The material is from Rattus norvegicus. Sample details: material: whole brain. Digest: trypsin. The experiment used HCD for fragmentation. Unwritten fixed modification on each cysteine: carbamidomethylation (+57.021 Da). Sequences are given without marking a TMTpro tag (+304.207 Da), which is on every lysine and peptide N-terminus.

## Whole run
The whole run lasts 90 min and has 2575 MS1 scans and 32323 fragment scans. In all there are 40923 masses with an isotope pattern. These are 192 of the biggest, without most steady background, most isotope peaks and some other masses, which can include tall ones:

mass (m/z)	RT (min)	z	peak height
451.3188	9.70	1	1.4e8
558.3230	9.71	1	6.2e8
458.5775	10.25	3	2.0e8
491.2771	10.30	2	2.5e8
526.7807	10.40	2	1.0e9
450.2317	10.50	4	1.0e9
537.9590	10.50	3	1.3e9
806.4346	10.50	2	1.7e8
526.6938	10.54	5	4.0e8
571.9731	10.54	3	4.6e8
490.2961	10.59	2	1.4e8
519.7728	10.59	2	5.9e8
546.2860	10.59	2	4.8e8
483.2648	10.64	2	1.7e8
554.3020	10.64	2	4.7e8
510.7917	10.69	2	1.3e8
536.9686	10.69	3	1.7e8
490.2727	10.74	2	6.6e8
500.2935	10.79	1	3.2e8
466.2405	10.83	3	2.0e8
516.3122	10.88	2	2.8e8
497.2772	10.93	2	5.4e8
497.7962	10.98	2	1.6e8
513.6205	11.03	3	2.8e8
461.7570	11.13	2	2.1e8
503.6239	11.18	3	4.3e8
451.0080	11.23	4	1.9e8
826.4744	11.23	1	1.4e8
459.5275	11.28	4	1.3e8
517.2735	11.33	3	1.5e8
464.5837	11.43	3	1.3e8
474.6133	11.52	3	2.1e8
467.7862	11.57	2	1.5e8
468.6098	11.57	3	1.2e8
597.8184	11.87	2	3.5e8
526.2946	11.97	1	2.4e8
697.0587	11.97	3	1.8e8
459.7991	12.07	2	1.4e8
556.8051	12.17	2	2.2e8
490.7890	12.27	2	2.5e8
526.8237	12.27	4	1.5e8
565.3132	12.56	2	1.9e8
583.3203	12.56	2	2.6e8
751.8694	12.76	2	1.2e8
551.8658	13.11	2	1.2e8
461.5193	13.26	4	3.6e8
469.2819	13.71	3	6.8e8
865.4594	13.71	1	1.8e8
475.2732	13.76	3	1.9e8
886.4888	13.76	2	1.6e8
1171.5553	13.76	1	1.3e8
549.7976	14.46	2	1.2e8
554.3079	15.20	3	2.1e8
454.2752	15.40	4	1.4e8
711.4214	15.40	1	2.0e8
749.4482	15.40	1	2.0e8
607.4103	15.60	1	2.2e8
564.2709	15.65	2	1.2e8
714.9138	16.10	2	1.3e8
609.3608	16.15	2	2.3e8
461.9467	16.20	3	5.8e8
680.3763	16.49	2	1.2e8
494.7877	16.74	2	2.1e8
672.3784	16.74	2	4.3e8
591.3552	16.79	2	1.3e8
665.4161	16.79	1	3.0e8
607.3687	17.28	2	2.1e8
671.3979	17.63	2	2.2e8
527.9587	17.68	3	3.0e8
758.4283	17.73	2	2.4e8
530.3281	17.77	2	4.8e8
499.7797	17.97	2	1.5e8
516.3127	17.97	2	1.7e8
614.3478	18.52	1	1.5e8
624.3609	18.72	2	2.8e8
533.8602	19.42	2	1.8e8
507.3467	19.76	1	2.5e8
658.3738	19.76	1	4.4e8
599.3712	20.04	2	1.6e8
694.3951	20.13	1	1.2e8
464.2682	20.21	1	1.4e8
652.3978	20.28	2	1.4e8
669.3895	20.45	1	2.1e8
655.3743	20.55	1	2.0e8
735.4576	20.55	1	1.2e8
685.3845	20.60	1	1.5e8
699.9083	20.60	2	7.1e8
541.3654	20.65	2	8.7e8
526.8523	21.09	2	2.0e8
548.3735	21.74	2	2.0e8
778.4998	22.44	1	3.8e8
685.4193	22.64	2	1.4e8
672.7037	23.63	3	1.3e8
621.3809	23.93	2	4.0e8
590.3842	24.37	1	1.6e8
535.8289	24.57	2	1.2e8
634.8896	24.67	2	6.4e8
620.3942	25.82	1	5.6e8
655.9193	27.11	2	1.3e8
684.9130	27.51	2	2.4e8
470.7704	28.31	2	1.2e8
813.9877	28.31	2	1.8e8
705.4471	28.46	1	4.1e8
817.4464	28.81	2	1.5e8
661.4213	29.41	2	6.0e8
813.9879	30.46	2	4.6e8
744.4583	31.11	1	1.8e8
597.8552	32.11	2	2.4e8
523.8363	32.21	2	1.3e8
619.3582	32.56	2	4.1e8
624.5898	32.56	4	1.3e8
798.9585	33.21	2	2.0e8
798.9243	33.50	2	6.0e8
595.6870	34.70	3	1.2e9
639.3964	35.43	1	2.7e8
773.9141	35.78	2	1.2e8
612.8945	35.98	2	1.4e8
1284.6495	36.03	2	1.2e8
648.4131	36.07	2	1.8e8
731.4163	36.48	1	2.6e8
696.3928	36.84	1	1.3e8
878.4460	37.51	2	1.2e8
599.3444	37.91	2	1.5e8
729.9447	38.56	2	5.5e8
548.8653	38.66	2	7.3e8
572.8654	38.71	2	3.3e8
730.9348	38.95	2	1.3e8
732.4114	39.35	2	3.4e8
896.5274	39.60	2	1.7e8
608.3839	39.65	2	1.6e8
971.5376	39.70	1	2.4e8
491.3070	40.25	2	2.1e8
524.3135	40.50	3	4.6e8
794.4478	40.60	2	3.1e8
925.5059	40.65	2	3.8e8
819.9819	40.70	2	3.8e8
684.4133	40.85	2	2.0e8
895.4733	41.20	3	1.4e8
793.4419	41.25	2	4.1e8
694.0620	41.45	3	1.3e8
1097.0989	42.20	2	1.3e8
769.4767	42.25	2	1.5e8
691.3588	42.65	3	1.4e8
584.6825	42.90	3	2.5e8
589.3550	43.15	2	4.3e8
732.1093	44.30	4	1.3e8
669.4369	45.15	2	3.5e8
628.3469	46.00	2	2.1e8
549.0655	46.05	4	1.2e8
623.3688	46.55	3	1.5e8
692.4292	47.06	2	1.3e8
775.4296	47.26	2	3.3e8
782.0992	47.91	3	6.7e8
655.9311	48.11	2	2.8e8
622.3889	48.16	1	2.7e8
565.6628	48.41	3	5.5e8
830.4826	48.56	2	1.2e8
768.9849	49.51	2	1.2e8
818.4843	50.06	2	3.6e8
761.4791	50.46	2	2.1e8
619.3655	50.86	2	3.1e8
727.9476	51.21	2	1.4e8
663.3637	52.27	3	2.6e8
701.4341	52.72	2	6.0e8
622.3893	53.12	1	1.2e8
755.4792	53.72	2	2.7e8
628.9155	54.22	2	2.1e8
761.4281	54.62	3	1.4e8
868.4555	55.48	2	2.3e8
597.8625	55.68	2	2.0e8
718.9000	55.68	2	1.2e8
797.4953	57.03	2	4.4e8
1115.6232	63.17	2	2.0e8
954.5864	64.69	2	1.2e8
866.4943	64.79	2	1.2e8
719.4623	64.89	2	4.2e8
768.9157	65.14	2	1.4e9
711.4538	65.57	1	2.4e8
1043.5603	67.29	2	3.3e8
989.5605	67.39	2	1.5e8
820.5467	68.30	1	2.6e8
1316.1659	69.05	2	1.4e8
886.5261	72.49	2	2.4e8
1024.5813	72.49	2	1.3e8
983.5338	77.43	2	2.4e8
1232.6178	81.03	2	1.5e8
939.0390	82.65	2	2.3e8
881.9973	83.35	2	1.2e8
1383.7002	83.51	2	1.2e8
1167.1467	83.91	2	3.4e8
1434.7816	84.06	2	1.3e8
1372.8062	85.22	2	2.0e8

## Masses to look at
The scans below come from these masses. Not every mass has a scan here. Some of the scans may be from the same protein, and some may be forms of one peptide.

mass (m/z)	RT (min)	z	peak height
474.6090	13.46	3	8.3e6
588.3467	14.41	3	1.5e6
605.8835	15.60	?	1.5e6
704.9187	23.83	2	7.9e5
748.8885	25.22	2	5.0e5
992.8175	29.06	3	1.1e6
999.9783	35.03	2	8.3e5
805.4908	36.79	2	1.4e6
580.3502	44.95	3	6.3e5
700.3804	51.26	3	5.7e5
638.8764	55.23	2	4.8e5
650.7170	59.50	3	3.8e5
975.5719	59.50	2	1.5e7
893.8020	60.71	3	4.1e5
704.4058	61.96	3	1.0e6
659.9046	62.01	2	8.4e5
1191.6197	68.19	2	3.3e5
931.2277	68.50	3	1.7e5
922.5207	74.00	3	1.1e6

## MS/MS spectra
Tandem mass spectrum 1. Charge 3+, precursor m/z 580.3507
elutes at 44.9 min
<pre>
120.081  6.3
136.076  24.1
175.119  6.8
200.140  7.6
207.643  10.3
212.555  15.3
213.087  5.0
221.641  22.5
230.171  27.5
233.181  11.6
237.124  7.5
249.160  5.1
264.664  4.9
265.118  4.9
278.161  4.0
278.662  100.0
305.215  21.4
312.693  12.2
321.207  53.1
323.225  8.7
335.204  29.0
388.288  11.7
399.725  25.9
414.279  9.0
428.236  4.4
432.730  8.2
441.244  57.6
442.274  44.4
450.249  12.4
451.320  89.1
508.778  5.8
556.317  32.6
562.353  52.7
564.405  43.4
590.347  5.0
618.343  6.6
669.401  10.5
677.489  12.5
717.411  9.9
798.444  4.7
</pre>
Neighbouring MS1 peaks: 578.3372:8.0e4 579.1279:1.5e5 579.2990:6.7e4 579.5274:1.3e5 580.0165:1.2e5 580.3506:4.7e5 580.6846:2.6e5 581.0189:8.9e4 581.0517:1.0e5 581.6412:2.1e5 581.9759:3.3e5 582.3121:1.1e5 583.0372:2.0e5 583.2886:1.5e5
Peptide: HNIETYLIK [confident]
Source protein: Adenylate cyclase type 8 (Adcy8, P40146)
Annotation: 136.076 is imm. Y; 221.641 is b1^2; 237.124 is TY-CO internal; 265.118 is TY internal; 278.662 is b2^2; 305.215 is whole tag; 335.204 is b3^2; 399.725 is b4^2; 414.279 is a1; 441.244 is b5-H2O^2; 442.274 is b1; 450.249 is b5^2; 451.320 is y1; 556.317 is b2; 564.405 is y2; 669.401 is b3; 677.489 is y3; 798.444 is b4

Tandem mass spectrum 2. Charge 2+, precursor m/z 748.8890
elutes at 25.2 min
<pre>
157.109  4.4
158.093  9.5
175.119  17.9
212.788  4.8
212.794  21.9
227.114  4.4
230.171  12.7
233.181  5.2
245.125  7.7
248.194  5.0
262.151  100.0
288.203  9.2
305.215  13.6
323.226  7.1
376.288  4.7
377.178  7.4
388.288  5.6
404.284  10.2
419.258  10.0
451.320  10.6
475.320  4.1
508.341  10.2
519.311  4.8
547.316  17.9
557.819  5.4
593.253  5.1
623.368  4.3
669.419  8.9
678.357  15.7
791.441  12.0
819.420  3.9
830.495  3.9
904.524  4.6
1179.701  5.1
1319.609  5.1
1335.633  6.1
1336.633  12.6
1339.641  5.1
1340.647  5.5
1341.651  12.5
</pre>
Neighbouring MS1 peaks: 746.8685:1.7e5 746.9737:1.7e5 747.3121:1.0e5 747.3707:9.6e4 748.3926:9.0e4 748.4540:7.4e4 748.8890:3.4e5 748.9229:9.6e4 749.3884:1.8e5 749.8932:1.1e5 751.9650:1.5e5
Peptide: NQMLISEDSR [confident]
Source protein: Inactive tyrosine-protein kinase 7 (Ptk7, A0A8I6ALM9)
Annotation: 157.109 is y1-H2O; 158.093 is y1-NH3; 175.119 is y1; 245.125 is y2-NH3; 262.151 is y2; 305.215 is whole tag; 377.178 is y3; 419.258 is b1; 547.316 is b2; 593.253 is y5; 678.357 is b3; 791.441 is b4; 819.420 is y7; 904.524 is b5

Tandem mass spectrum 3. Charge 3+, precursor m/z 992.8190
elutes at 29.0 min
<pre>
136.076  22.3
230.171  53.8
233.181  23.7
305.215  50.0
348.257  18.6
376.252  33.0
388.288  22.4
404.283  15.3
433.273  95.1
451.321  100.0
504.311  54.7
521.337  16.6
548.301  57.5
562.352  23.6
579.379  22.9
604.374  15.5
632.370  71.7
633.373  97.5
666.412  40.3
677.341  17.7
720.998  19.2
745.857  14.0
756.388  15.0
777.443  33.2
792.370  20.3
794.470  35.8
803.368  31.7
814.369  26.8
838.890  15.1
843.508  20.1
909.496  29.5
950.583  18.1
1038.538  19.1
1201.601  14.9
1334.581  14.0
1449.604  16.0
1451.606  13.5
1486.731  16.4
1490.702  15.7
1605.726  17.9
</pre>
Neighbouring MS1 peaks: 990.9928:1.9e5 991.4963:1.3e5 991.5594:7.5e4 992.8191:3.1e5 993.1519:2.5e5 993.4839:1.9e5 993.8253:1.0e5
Peptide: AGDEDRGQLEDDAVYEDQSQK [confident]
Source protein: LIM domain 7 (Lmo7, A0ABK0LP56)
Annotation: 136.076 is imm. Y; 305.215 is whole tag; 348.257 is a1; 376.252 is b1; 433.273 is b2; 451.321 is y1; 548.301 is b3; 562.352 is y2-NH3; 579.379 is y2; 666.412 is y3; 677.341 is b4; 745.857 is b11^2; 777.443 is y4-NH3; 792.370 is b5; 794.470 is y4; 803.368 is b12^2; 838.890 is b13^2; 909.496 is y5; 1038.538 is y6; 1201.601 is y7; 1486.731 is y10; 1490.702 is b11; 1605.726 is b12

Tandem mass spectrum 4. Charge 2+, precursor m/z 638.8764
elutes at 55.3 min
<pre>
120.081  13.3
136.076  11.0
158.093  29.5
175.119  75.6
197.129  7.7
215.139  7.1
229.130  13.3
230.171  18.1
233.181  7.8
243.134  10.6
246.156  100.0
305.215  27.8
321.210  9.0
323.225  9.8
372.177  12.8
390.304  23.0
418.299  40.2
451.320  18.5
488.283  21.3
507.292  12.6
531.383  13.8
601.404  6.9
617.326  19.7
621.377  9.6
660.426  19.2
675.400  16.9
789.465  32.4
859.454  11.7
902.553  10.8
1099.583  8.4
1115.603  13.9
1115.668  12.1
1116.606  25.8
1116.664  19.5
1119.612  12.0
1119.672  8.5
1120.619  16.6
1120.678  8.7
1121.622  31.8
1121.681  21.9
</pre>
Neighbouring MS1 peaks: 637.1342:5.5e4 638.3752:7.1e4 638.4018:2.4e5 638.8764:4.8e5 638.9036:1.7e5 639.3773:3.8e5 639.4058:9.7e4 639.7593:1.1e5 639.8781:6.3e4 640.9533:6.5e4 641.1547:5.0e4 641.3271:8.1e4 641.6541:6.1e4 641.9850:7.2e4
Peptide: ILEEIEAR [confident]
Source protein: GC-rich sequence DNA-binding factor 2 (Gcfc2, A0A8I6AVA2)
Annotation: 158.093 is y1-NH3; 175.119 is y1; 215.139 is LE-CO internal; 229.130 is y2-NH3; 243.134 is LE internal; 246.156 is y2; 305.215 is whole tag; 372.177 is LEE internal; 390.304 is a1; 418.299 is b1; 488.283 is y4; 531.383 is b2; 617.326 is y5; 660.426 is b3; 789.465 is b4; 859.454 is y7; 902.553 is b5

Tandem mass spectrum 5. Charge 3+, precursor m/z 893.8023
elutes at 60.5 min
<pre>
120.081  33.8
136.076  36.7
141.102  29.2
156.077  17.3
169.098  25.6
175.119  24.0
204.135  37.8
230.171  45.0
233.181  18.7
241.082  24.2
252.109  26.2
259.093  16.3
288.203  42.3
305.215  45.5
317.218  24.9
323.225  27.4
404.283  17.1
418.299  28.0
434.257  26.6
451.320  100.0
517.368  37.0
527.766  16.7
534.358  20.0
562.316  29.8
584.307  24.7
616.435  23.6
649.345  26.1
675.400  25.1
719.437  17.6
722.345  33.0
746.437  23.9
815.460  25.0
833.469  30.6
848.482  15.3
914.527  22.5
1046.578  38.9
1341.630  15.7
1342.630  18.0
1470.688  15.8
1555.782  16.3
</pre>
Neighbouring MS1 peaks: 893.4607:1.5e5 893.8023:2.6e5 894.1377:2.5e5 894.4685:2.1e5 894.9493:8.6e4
Peptide: EQLASVNHNIEEVEANM(ox)K [fairly confident]
Source protein: Coiled-coil domain-containing protein 22 (Ccdc22, P86182)
Annotation: 305.215 is whole tag; 434.257 is b1; 451.320 is y1; 534.358 is y2-CH4SO; 562.316 is b2; 649.345 is b9^2; 675.400 is b3; 719.437 is y4-CH4SO; 746.437 is b4; 815.460 is b5-H2O; 833.469 is b5; 848.482 is y5-CH4SO; 914.527 is b6-H2O; 1046.578 is b7

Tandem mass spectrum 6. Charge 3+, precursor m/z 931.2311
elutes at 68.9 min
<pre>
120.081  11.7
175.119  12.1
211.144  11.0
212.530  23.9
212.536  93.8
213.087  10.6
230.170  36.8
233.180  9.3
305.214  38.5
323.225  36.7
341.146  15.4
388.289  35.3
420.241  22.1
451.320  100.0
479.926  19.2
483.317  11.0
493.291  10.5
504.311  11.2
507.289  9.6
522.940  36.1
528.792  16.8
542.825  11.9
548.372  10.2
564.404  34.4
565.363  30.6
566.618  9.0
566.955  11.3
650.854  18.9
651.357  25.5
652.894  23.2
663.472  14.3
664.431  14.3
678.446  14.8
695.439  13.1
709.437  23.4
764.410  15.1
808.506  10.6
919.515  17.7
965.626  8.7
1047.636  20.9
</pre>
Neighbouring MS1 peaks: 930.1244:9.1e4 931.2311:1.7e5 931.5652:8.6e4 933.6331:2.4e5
Peptide: DIKPQNLLVDPDTAVLK [confident]
Source protein: Glycogen synthase kinase-3 alpha (Gsk3a, P18265)
Annotation: 305.214 is whole tag; 420.241 is b1; 451.320 is y1; 483.317 is b3^2; 564.404 is y2; 652.894 is b6^2; 663.472 is y3; 709.437 is b7^2; 965.626 is b3; 1047.636 is y7

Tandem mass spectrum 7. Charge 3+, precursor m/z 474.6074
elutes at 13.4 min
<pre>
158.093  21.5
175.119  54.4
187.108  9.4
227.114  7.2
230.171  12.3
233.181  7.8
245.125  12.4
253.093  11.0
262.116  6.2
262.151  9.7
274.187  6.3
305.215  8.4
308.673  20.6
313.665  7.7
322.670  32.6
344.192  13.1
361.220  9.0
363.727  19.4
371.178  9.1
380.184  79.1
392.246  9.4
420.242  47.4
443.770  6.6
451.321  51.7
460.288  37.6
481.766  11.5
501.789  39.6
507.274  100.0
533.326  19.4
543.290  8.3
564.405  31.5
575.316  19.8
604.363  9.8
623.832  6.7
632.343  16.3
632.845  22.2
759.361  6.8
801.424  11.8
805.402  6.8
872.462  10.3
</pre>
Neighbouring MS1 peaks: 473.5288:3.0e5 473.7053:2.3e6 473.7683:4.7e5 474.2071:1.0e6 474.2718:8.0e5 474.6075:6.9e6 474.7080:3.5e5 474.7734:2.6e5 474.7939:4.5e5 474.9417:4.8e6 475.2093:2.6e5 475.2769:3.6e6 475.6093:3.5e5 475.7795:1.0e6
Peptide: DLASRDVVSR [confident]
Source protein: Succinate dehydrogenase [ubiquinone] flavoprotein subunit, mitochondrial (Sdha, Q920L2)
Annotation: 158.093 is y1-NH3; 175.119 is y1; 187.108 is VS internal; 245.125 is y2-NH3; 262.151 is y2; 305.215 is whole tag; 344.192 is y3-NH3; 361.220 is y3; 392.246 is a1; 420.242 is b1; 460.288 is y4; 481.766 is b6^2; 501.789 is y9^2; 533.326 is b2; 575.316 is y5; 604.363 is b3; 801.424 is y7-NH3; 872.462 is y8-NH3

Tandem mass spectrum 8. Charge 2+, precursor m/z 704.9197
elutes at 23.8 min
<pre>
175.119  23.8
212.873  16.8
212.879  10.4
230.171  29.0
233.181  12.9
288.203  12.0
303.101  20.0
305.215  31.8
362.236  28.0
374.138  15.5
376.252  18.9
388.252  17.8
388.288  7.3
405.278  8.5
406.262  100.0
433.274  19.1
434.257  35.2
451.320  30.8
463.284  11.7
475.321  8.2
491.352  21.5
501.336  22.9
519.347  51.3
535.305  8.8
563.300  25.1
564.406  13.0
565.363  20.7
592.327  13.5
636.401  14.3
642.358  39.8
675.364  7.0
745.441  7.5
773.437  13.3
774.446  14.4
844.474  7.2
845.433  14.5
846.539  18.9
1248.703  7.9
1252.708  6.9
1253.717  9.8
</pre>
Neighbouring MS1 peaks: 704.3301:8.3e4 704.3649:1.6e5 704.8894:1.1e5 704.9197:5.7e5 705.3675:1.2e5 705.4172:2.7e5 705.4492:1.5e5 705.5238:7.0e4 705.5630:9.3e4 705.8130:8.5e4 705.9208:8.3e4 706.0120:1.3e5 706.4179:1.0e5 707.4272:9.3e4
Peptide: EEPLAGGK [confident]
Source protein: Probable gluconokinase (Idnk, Q32PY9)
Annotation: 305.215 is whole tag; 406.262 is a1; 434.257 is b1; 451.320 is y1; 535.305 is a2; 563.300 is b2; 565.363 is y3; 636.401 is y4; 745.441 is a4; 773.437 is b4; 844.474 is b5; 846.539 is y6

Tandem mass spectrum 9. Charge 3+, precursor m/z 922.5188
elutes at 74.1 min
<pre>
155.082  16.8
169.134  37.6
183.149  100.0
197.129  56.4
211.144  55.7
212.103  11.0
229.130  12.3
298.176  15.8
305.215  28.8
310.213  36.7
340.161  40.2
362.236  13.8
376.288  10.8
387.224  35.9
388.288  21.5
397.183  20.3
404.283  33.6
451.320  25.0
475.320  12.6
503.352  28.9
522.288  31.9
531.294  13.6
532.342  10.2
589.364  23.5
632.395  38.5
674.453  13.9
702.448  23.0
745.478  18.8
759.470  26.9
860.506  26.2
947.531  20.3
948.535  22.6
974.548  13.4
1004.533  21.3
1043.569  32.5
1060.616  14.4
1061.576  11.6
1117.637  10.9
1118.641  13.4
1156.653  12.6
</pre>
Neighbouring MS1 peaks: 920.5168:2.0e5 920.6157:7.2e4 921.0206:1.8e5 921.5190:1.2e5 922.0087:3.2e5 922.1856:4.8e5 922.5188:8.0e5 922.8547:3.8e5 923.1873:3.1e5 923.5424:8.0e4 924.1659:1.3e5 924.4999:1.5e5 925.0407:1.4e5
Peptide: VVELDNSIPVLLTPSGNDM(ox)K [fairly confident]
Source protein: Vacuolar protein sorting 13 homolog A (Vps13a, A0A8I5ZVN0)
Annotation: 298.176 is SIP internal; 305.215 is whole tag; 310.213 is IPV internal; 376.288 is a1; 404.283 is b1; 451.320 is y1; 503.352 is b2; 632.395 is b3; 745.478 is b4; 860.506 is b5; 974.548 is b6; 1004.533 is y7-CH4SO; 1043.569 is b7-H2O; 1061.576 is b7; 1156.653 is b8-H2O

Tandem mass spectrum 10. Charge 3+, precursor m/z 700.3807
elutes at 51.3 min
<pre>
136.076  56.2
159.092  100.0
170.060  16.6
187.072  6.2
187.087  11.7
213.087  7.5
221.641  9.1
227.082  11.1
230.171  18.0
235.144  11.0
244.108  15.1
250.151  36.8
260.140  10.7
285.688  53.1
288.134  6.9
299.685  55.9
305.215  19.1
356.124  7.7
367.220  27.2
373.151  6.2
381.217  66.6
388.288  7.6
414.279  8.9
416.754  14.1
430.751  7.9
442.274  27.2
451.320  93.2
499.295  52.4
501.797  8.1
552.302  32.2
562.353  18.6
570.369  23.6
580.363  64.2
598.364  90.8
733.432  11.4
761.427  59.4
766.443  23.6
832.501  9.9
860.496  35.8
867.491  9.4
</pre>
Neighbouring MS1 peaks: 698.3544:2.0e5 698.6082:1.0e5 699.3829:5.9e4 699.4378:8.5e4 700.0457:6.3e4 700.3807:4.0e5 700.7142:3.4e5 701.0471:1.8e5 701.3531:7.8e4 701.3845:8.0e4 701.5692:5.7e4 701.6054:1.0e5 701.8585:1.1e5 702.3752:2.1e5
Peptide: HGVYVWGETWEK [confident]
Source protein: Methylthioribulose-1-phosphate dehydratase (Apip, D3ZUI1)
Annotation: 136.076 is imm. Y; 159.092 is imm. W; 187.072 is GE internal; 221.641 is b1^2; 244.108 is WG internal; 250.151 is b2^2; 260.140 is TW-CO internal; 288.134 is TW internal; 299.685 is b3^2; 305.215 is whole tag; 373.151 is WGE internal; 381.217 is b4^2; 414.279 is a1; 430.751 is b5^2; 442.274 is b1; 451.320 is y1; 499.295 is b2; 552.302 is b7^2; 562.353 is y2-H2O; 570.369 is a3; 580.363 is y2; 598.364 is b3; 733.432 is a4; 761.427 is b4; 766.443 is y3; 832.501 is a5; 860.496 is b5; 867.491 is y4

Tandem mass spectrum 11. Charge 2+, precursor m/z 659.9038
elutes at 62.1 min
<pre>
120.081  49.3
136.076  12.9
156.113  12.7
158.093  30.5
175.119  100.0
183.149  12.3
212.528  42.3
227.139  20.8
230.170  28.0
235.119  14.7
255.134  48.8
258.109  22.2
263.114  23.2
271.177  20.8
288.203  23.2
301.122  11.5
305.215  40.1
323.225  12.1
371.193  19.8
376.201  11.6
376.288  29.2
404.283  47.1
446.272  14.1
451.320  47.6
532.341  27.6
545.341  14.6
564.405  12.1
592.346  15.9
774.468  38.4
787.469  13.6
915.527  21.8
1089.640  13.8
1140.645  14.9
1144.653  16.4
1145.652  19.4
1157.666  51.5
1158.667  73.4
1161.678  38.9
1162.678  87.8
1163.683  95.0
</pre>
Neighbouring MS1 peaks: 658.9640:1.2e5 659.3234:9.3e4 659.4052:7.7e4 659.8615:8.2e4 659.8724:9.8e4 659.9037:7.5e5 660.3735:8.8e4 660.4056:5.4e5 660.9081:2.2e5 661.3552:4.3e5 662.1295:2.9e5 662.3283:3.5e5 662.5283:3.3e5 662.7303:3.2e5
Peptide: VQEIVSALR [confident]
Source protein: 7-methylguanosine phosphate-specific 5'-nucleotidase (Nt5c3b, Q6AYP7)
Annotation: 158.093 is y1-NH3; 175.119 is y1; 271.177 is y2-NH3; 288.203 is y2; 305.215 is whole tag; 371.193 is QEI internal; 376.288 is a1; 404.283 is b1; 446.272 is y4; 532.341 is b2; 545.341 is y5; 774.468 is b4; 787.469 is y7; 915.527 is y8

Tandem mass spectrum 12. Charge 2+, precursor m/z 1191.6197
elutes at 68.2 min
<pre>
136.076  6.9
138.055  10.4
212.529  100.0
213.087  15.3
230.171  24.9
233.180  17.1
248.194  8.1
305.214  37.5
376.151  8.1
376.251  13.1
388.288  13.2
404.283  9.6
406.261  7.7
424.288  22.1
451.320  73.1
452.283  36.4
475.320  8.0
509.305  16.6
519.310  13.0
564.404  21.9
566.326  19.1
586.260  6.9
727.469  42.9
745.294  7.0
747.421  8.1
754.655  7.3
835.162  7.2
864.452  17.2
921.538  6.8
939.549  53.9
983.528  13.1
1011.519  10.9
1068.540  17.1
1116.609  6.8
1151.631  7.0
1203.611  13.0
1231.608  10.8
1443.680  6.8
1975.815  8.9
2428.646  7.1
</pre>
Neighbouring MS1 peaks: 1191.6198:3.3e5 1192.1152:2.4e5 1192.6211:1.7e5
Peptide: FGGPSNFGYPDPDYLK [confident]
Source protein: E3 ubiquitin-protein ligase (Dtx3l, D3Z8X6)
Annotation: 136.076 is imm. Y; 213.087 is PD internal; 305.214 is whole tag; 376.151 is YPD internal; 424.288 is a1; 451.320 is y1; 452.283 is b1; 509.305 is b2; 564.404 is y2; 566.326 is b3; 727.469 is y3; 864.452 is b6; 921.538 is y5-H2O; 939.549 is y5; 983.528 is a7; 1011.519 is b7; 1068.540 is b8; 1151.631 is y7; 1203.611 is a9; 1231.608 is b9; 1443.680 is b11

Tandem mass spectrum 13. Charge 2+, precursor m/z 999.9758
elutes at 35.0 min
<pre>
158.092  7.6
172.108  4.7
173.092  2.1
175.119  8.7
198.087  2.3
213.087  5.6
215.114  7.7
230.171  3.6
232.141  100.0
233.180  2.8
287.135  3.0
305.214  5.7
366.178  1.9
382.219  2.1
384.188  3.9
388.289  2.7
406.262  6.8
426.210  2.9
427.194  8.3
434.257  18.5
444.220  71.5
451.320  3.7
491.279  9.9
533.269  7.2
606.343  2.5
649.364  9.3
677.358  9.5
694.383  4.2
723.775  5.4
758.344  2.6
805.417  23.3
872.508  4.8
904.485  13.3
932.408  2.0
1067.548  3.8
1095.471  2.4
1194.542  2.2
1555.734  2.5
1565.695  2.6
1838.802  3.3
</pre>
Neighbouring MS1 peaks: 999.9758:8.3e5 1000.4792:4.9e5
Peptide: EGWQVYSSAQDPDGR [confident]
Source protein: Noelin-3 (Olfm3, P63057)
Annotation: 158.092 is y1-NH3; 175.119 is y1; 213.087 is DP internal; 215.114 is y2-NH3; 232.141 is y2; 287.135 is SAQ internal; 305.214 is whole tag; 406.262 is a1; 426.210 is y4-H2O; 427.194 is y4-NH3; 434.257 is b1; 444.220 is y4; 491.279 is b2; 649.364 is a3; 677.358 is b3; 758.344 is y7; 805.417 is b4; 904.485 is b5; 932.408 is y9; 1067.548 is b6; 1095.471 is y10; 1194.542 is y11; 1555.734 is b11; 1565.695 is y14

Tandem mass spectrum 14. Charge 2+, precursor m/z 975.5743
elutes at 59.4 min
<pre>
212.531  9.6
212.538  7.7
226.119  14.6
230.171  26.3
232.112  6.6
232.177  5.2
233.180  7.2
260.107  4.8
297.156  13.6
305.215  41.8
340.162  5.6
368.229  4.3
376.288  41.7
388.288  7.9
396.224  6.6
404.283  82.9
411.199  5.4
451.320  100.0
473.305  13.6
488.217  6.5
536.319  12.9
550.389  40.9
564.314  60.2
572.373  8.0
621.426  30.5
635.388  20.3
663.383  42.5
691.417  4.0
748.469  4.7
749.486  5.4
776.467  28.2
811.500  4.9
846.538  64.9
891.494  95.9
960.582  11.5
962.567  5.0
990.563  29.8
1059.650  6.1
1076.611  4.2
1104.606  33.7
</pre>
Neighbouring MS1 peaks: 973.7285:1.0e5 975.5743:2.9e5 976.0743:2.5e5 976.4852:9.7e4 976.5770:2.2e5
Peptide: VCVLDVNPQAVK [confident]
Source protein: MAGUK p55 subfamily member 2 (Mpp2, D3ZAA9)
Annotation: 226.119 is PQ internal; 232.112 is CV-CO internal; 260.107 is CV internal; 297.156 is PQA internal; 305.215 is whole tag; 340.162 is NPQ internal; 376.288 is a1; 396.224 is PQAV internal; 404.283 is b1; 411.199 is NPQA internal; 451.320 is y1; 488.217 is CVLD internal; 536.319 is a2; 550.389 is y2; 564.314 is b2; 621.426 is y3; 635.388 is a3; 663.383 is b3; 748.469 is a4; 749.486 is y4; 776.467 is b4; 846.538 is y5; 891.494 is b5; 960.582 is y6; 962.567 is a6; 990.563 is b6; 1059.650 is y7; 1076.611 is a7; 1104.606 is b7

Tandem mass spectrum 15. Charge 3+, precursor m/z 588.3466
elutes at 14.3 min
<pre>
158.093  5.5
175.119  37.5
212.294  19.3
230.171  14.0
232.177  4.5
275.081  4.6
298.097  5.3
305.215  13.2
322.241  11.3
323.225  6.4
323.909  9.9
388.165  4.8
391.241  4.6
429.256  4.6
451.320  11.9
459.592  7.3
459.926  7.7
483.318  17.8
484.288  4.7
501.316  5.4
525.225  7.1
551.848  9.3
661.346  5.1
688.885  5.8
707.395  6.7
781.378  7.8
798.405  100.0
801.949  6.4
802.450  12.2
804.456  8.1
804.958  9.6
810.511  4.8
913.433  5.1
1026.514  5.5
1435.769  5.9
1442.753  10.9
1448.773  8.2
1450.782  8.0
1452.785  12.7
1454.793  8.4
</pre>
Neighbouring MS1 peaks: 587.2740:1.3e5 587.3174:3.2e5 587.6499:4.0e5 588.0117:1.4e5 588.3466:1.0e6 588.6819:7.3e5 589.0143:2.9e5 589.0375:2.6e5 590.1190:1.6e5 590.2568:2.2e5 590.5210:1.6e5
Peptide: KLDHCNIVR [confident]
Source protein: Glycogen synthase kinase-3 alpha (Gsk3a, P18265) (or a close relative)
Annotation: 158.093 is y1-NH3; 175.119 is y1; 275.081 is CN internal; 298.097 is HC internal; 305.215 is whole tag; 388.165 is CNI internal; 483.318 is b3^2; 484.288 is y4-NH3; 501.316 is y4; 525.225 is HCNI internal; 551.848 is b4^2; 661.346 is y5; 688.885 is b6^2; 781.378 is y6-NH3; 798.405 is y6; 913.433 is y7; 1026.514 is y8

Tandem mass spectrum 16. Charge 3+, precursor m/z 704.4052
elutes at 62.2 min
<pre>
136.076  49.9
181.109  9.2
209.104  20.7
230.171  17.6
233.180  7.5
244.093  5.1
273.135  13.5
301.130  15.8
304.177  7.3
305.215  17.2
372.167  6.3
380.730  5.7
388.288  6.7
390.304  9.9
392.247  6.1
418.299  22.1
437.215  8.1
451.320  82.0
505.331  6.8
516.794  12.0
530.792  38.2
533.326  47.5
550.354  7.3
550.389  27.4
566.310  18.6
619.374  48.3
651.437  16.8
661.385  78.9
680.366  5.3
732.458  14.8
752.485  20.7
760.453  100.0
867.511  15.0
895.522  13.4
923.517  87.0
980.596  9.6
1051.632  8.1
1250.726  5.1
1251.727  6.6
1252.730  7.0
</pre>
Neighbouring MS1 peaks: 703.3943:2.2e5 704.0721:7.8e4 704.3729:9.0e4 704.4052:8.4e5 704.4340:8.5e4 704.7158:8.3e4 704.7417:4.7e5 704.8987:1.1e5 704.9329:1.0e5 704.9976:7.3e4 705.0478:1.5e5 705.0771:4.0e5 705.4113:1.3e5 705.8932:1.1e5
Peptide: IDQVYHALDTTVK [confident]
Source protein: Leucyl-cystinyl aminopeptidase (Lnpep, P97629)
Annotation: 136.076 is imm. Y; 181.109 is HA-CO internal; 209.104 is HA internal; 244.093 is DQ internal; 273.135 is YH-CO internal; 301.130 is YH internal; 305.215 is whole tag; 372.167 is YHA internal; 390.304 is a1; 418.299 is b1; 437.215 is HALD internal; 451.320 is y1; 505.331 is a2; 530.792 is b6^2; 533.326 is b2; 550.389 is y2; 566.310 is b7^2; 651.437 is y3; 661.385 is b3; 680.366 is b9^2; 732.458 is a4; 752.485 is y4; 760.453 is b4; 867.511 is y5; 895.522 is a5; 923.517 is b5; 980.596 is y6; 1051.632 is y7

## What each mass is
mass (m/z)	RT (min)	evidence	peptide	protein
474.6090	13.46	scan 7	DLASRDVVSR	Sdha
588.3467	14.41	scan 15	KLDHCNIVR	Gsk3a (or a close relative)
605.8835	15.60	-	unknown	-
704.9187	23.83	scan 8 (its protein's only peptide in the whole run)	EEPLAGGK	Idnk (rests on one peptide)
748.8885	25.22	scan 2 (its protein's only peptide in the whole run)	NQMLISEDSR	Ptk7 (rests on one peptide)
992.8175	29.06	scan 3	AGDEDRGQLEDDAVYEDQSQK	Lmo7
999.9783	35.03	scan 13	EGWQVYSSAQDPDGR	Olfm3
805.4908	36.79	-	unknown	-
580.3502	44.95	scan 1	HNIETYLIK	Adcy8
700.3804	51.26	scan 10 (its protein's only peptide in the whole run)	HGVYVWGETWEK	Apip (rests on one peptide)
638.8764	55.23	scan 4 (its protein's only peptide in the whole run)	ILEEIEAR	Gcfc2 (rests on one peptide)
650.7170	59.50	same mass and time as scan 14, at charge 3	VCVLDVNPQAVK	Mpp2
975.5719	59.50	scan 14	VCVLDVNPQAVK	Mpp2
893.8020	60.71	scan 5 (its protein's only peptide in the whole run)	EQLASVNHNIEEVEANM(ox)K	Ccdc22 (rests on one peptide)
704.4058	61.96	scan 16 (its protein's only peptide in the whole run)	IDQVYHALDTTVK	Lnpep (rests on one peptide)
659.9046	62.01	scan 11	VQEIVSALR	Nt5c3b
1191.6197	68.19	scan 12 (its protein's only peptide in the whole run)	FGGPSNFGYPDPDYLK	Dtx3l (rests on one peptide)
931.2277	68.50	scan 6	DIKPQNLLVDPDTAVLK	Gsk3a
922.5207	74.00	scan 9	VVELDNSIPVLLTPSGNDM(ox)K	Vps13a

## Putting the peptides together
- Scans 6 and 15: 2 peptides of Glycogen synthase kinase-3 alpha (Gsk3a, P18265). These scans cover residues 166-174 and 244-260 of its 483 residues. 1 of the peptides could also come from a close relative.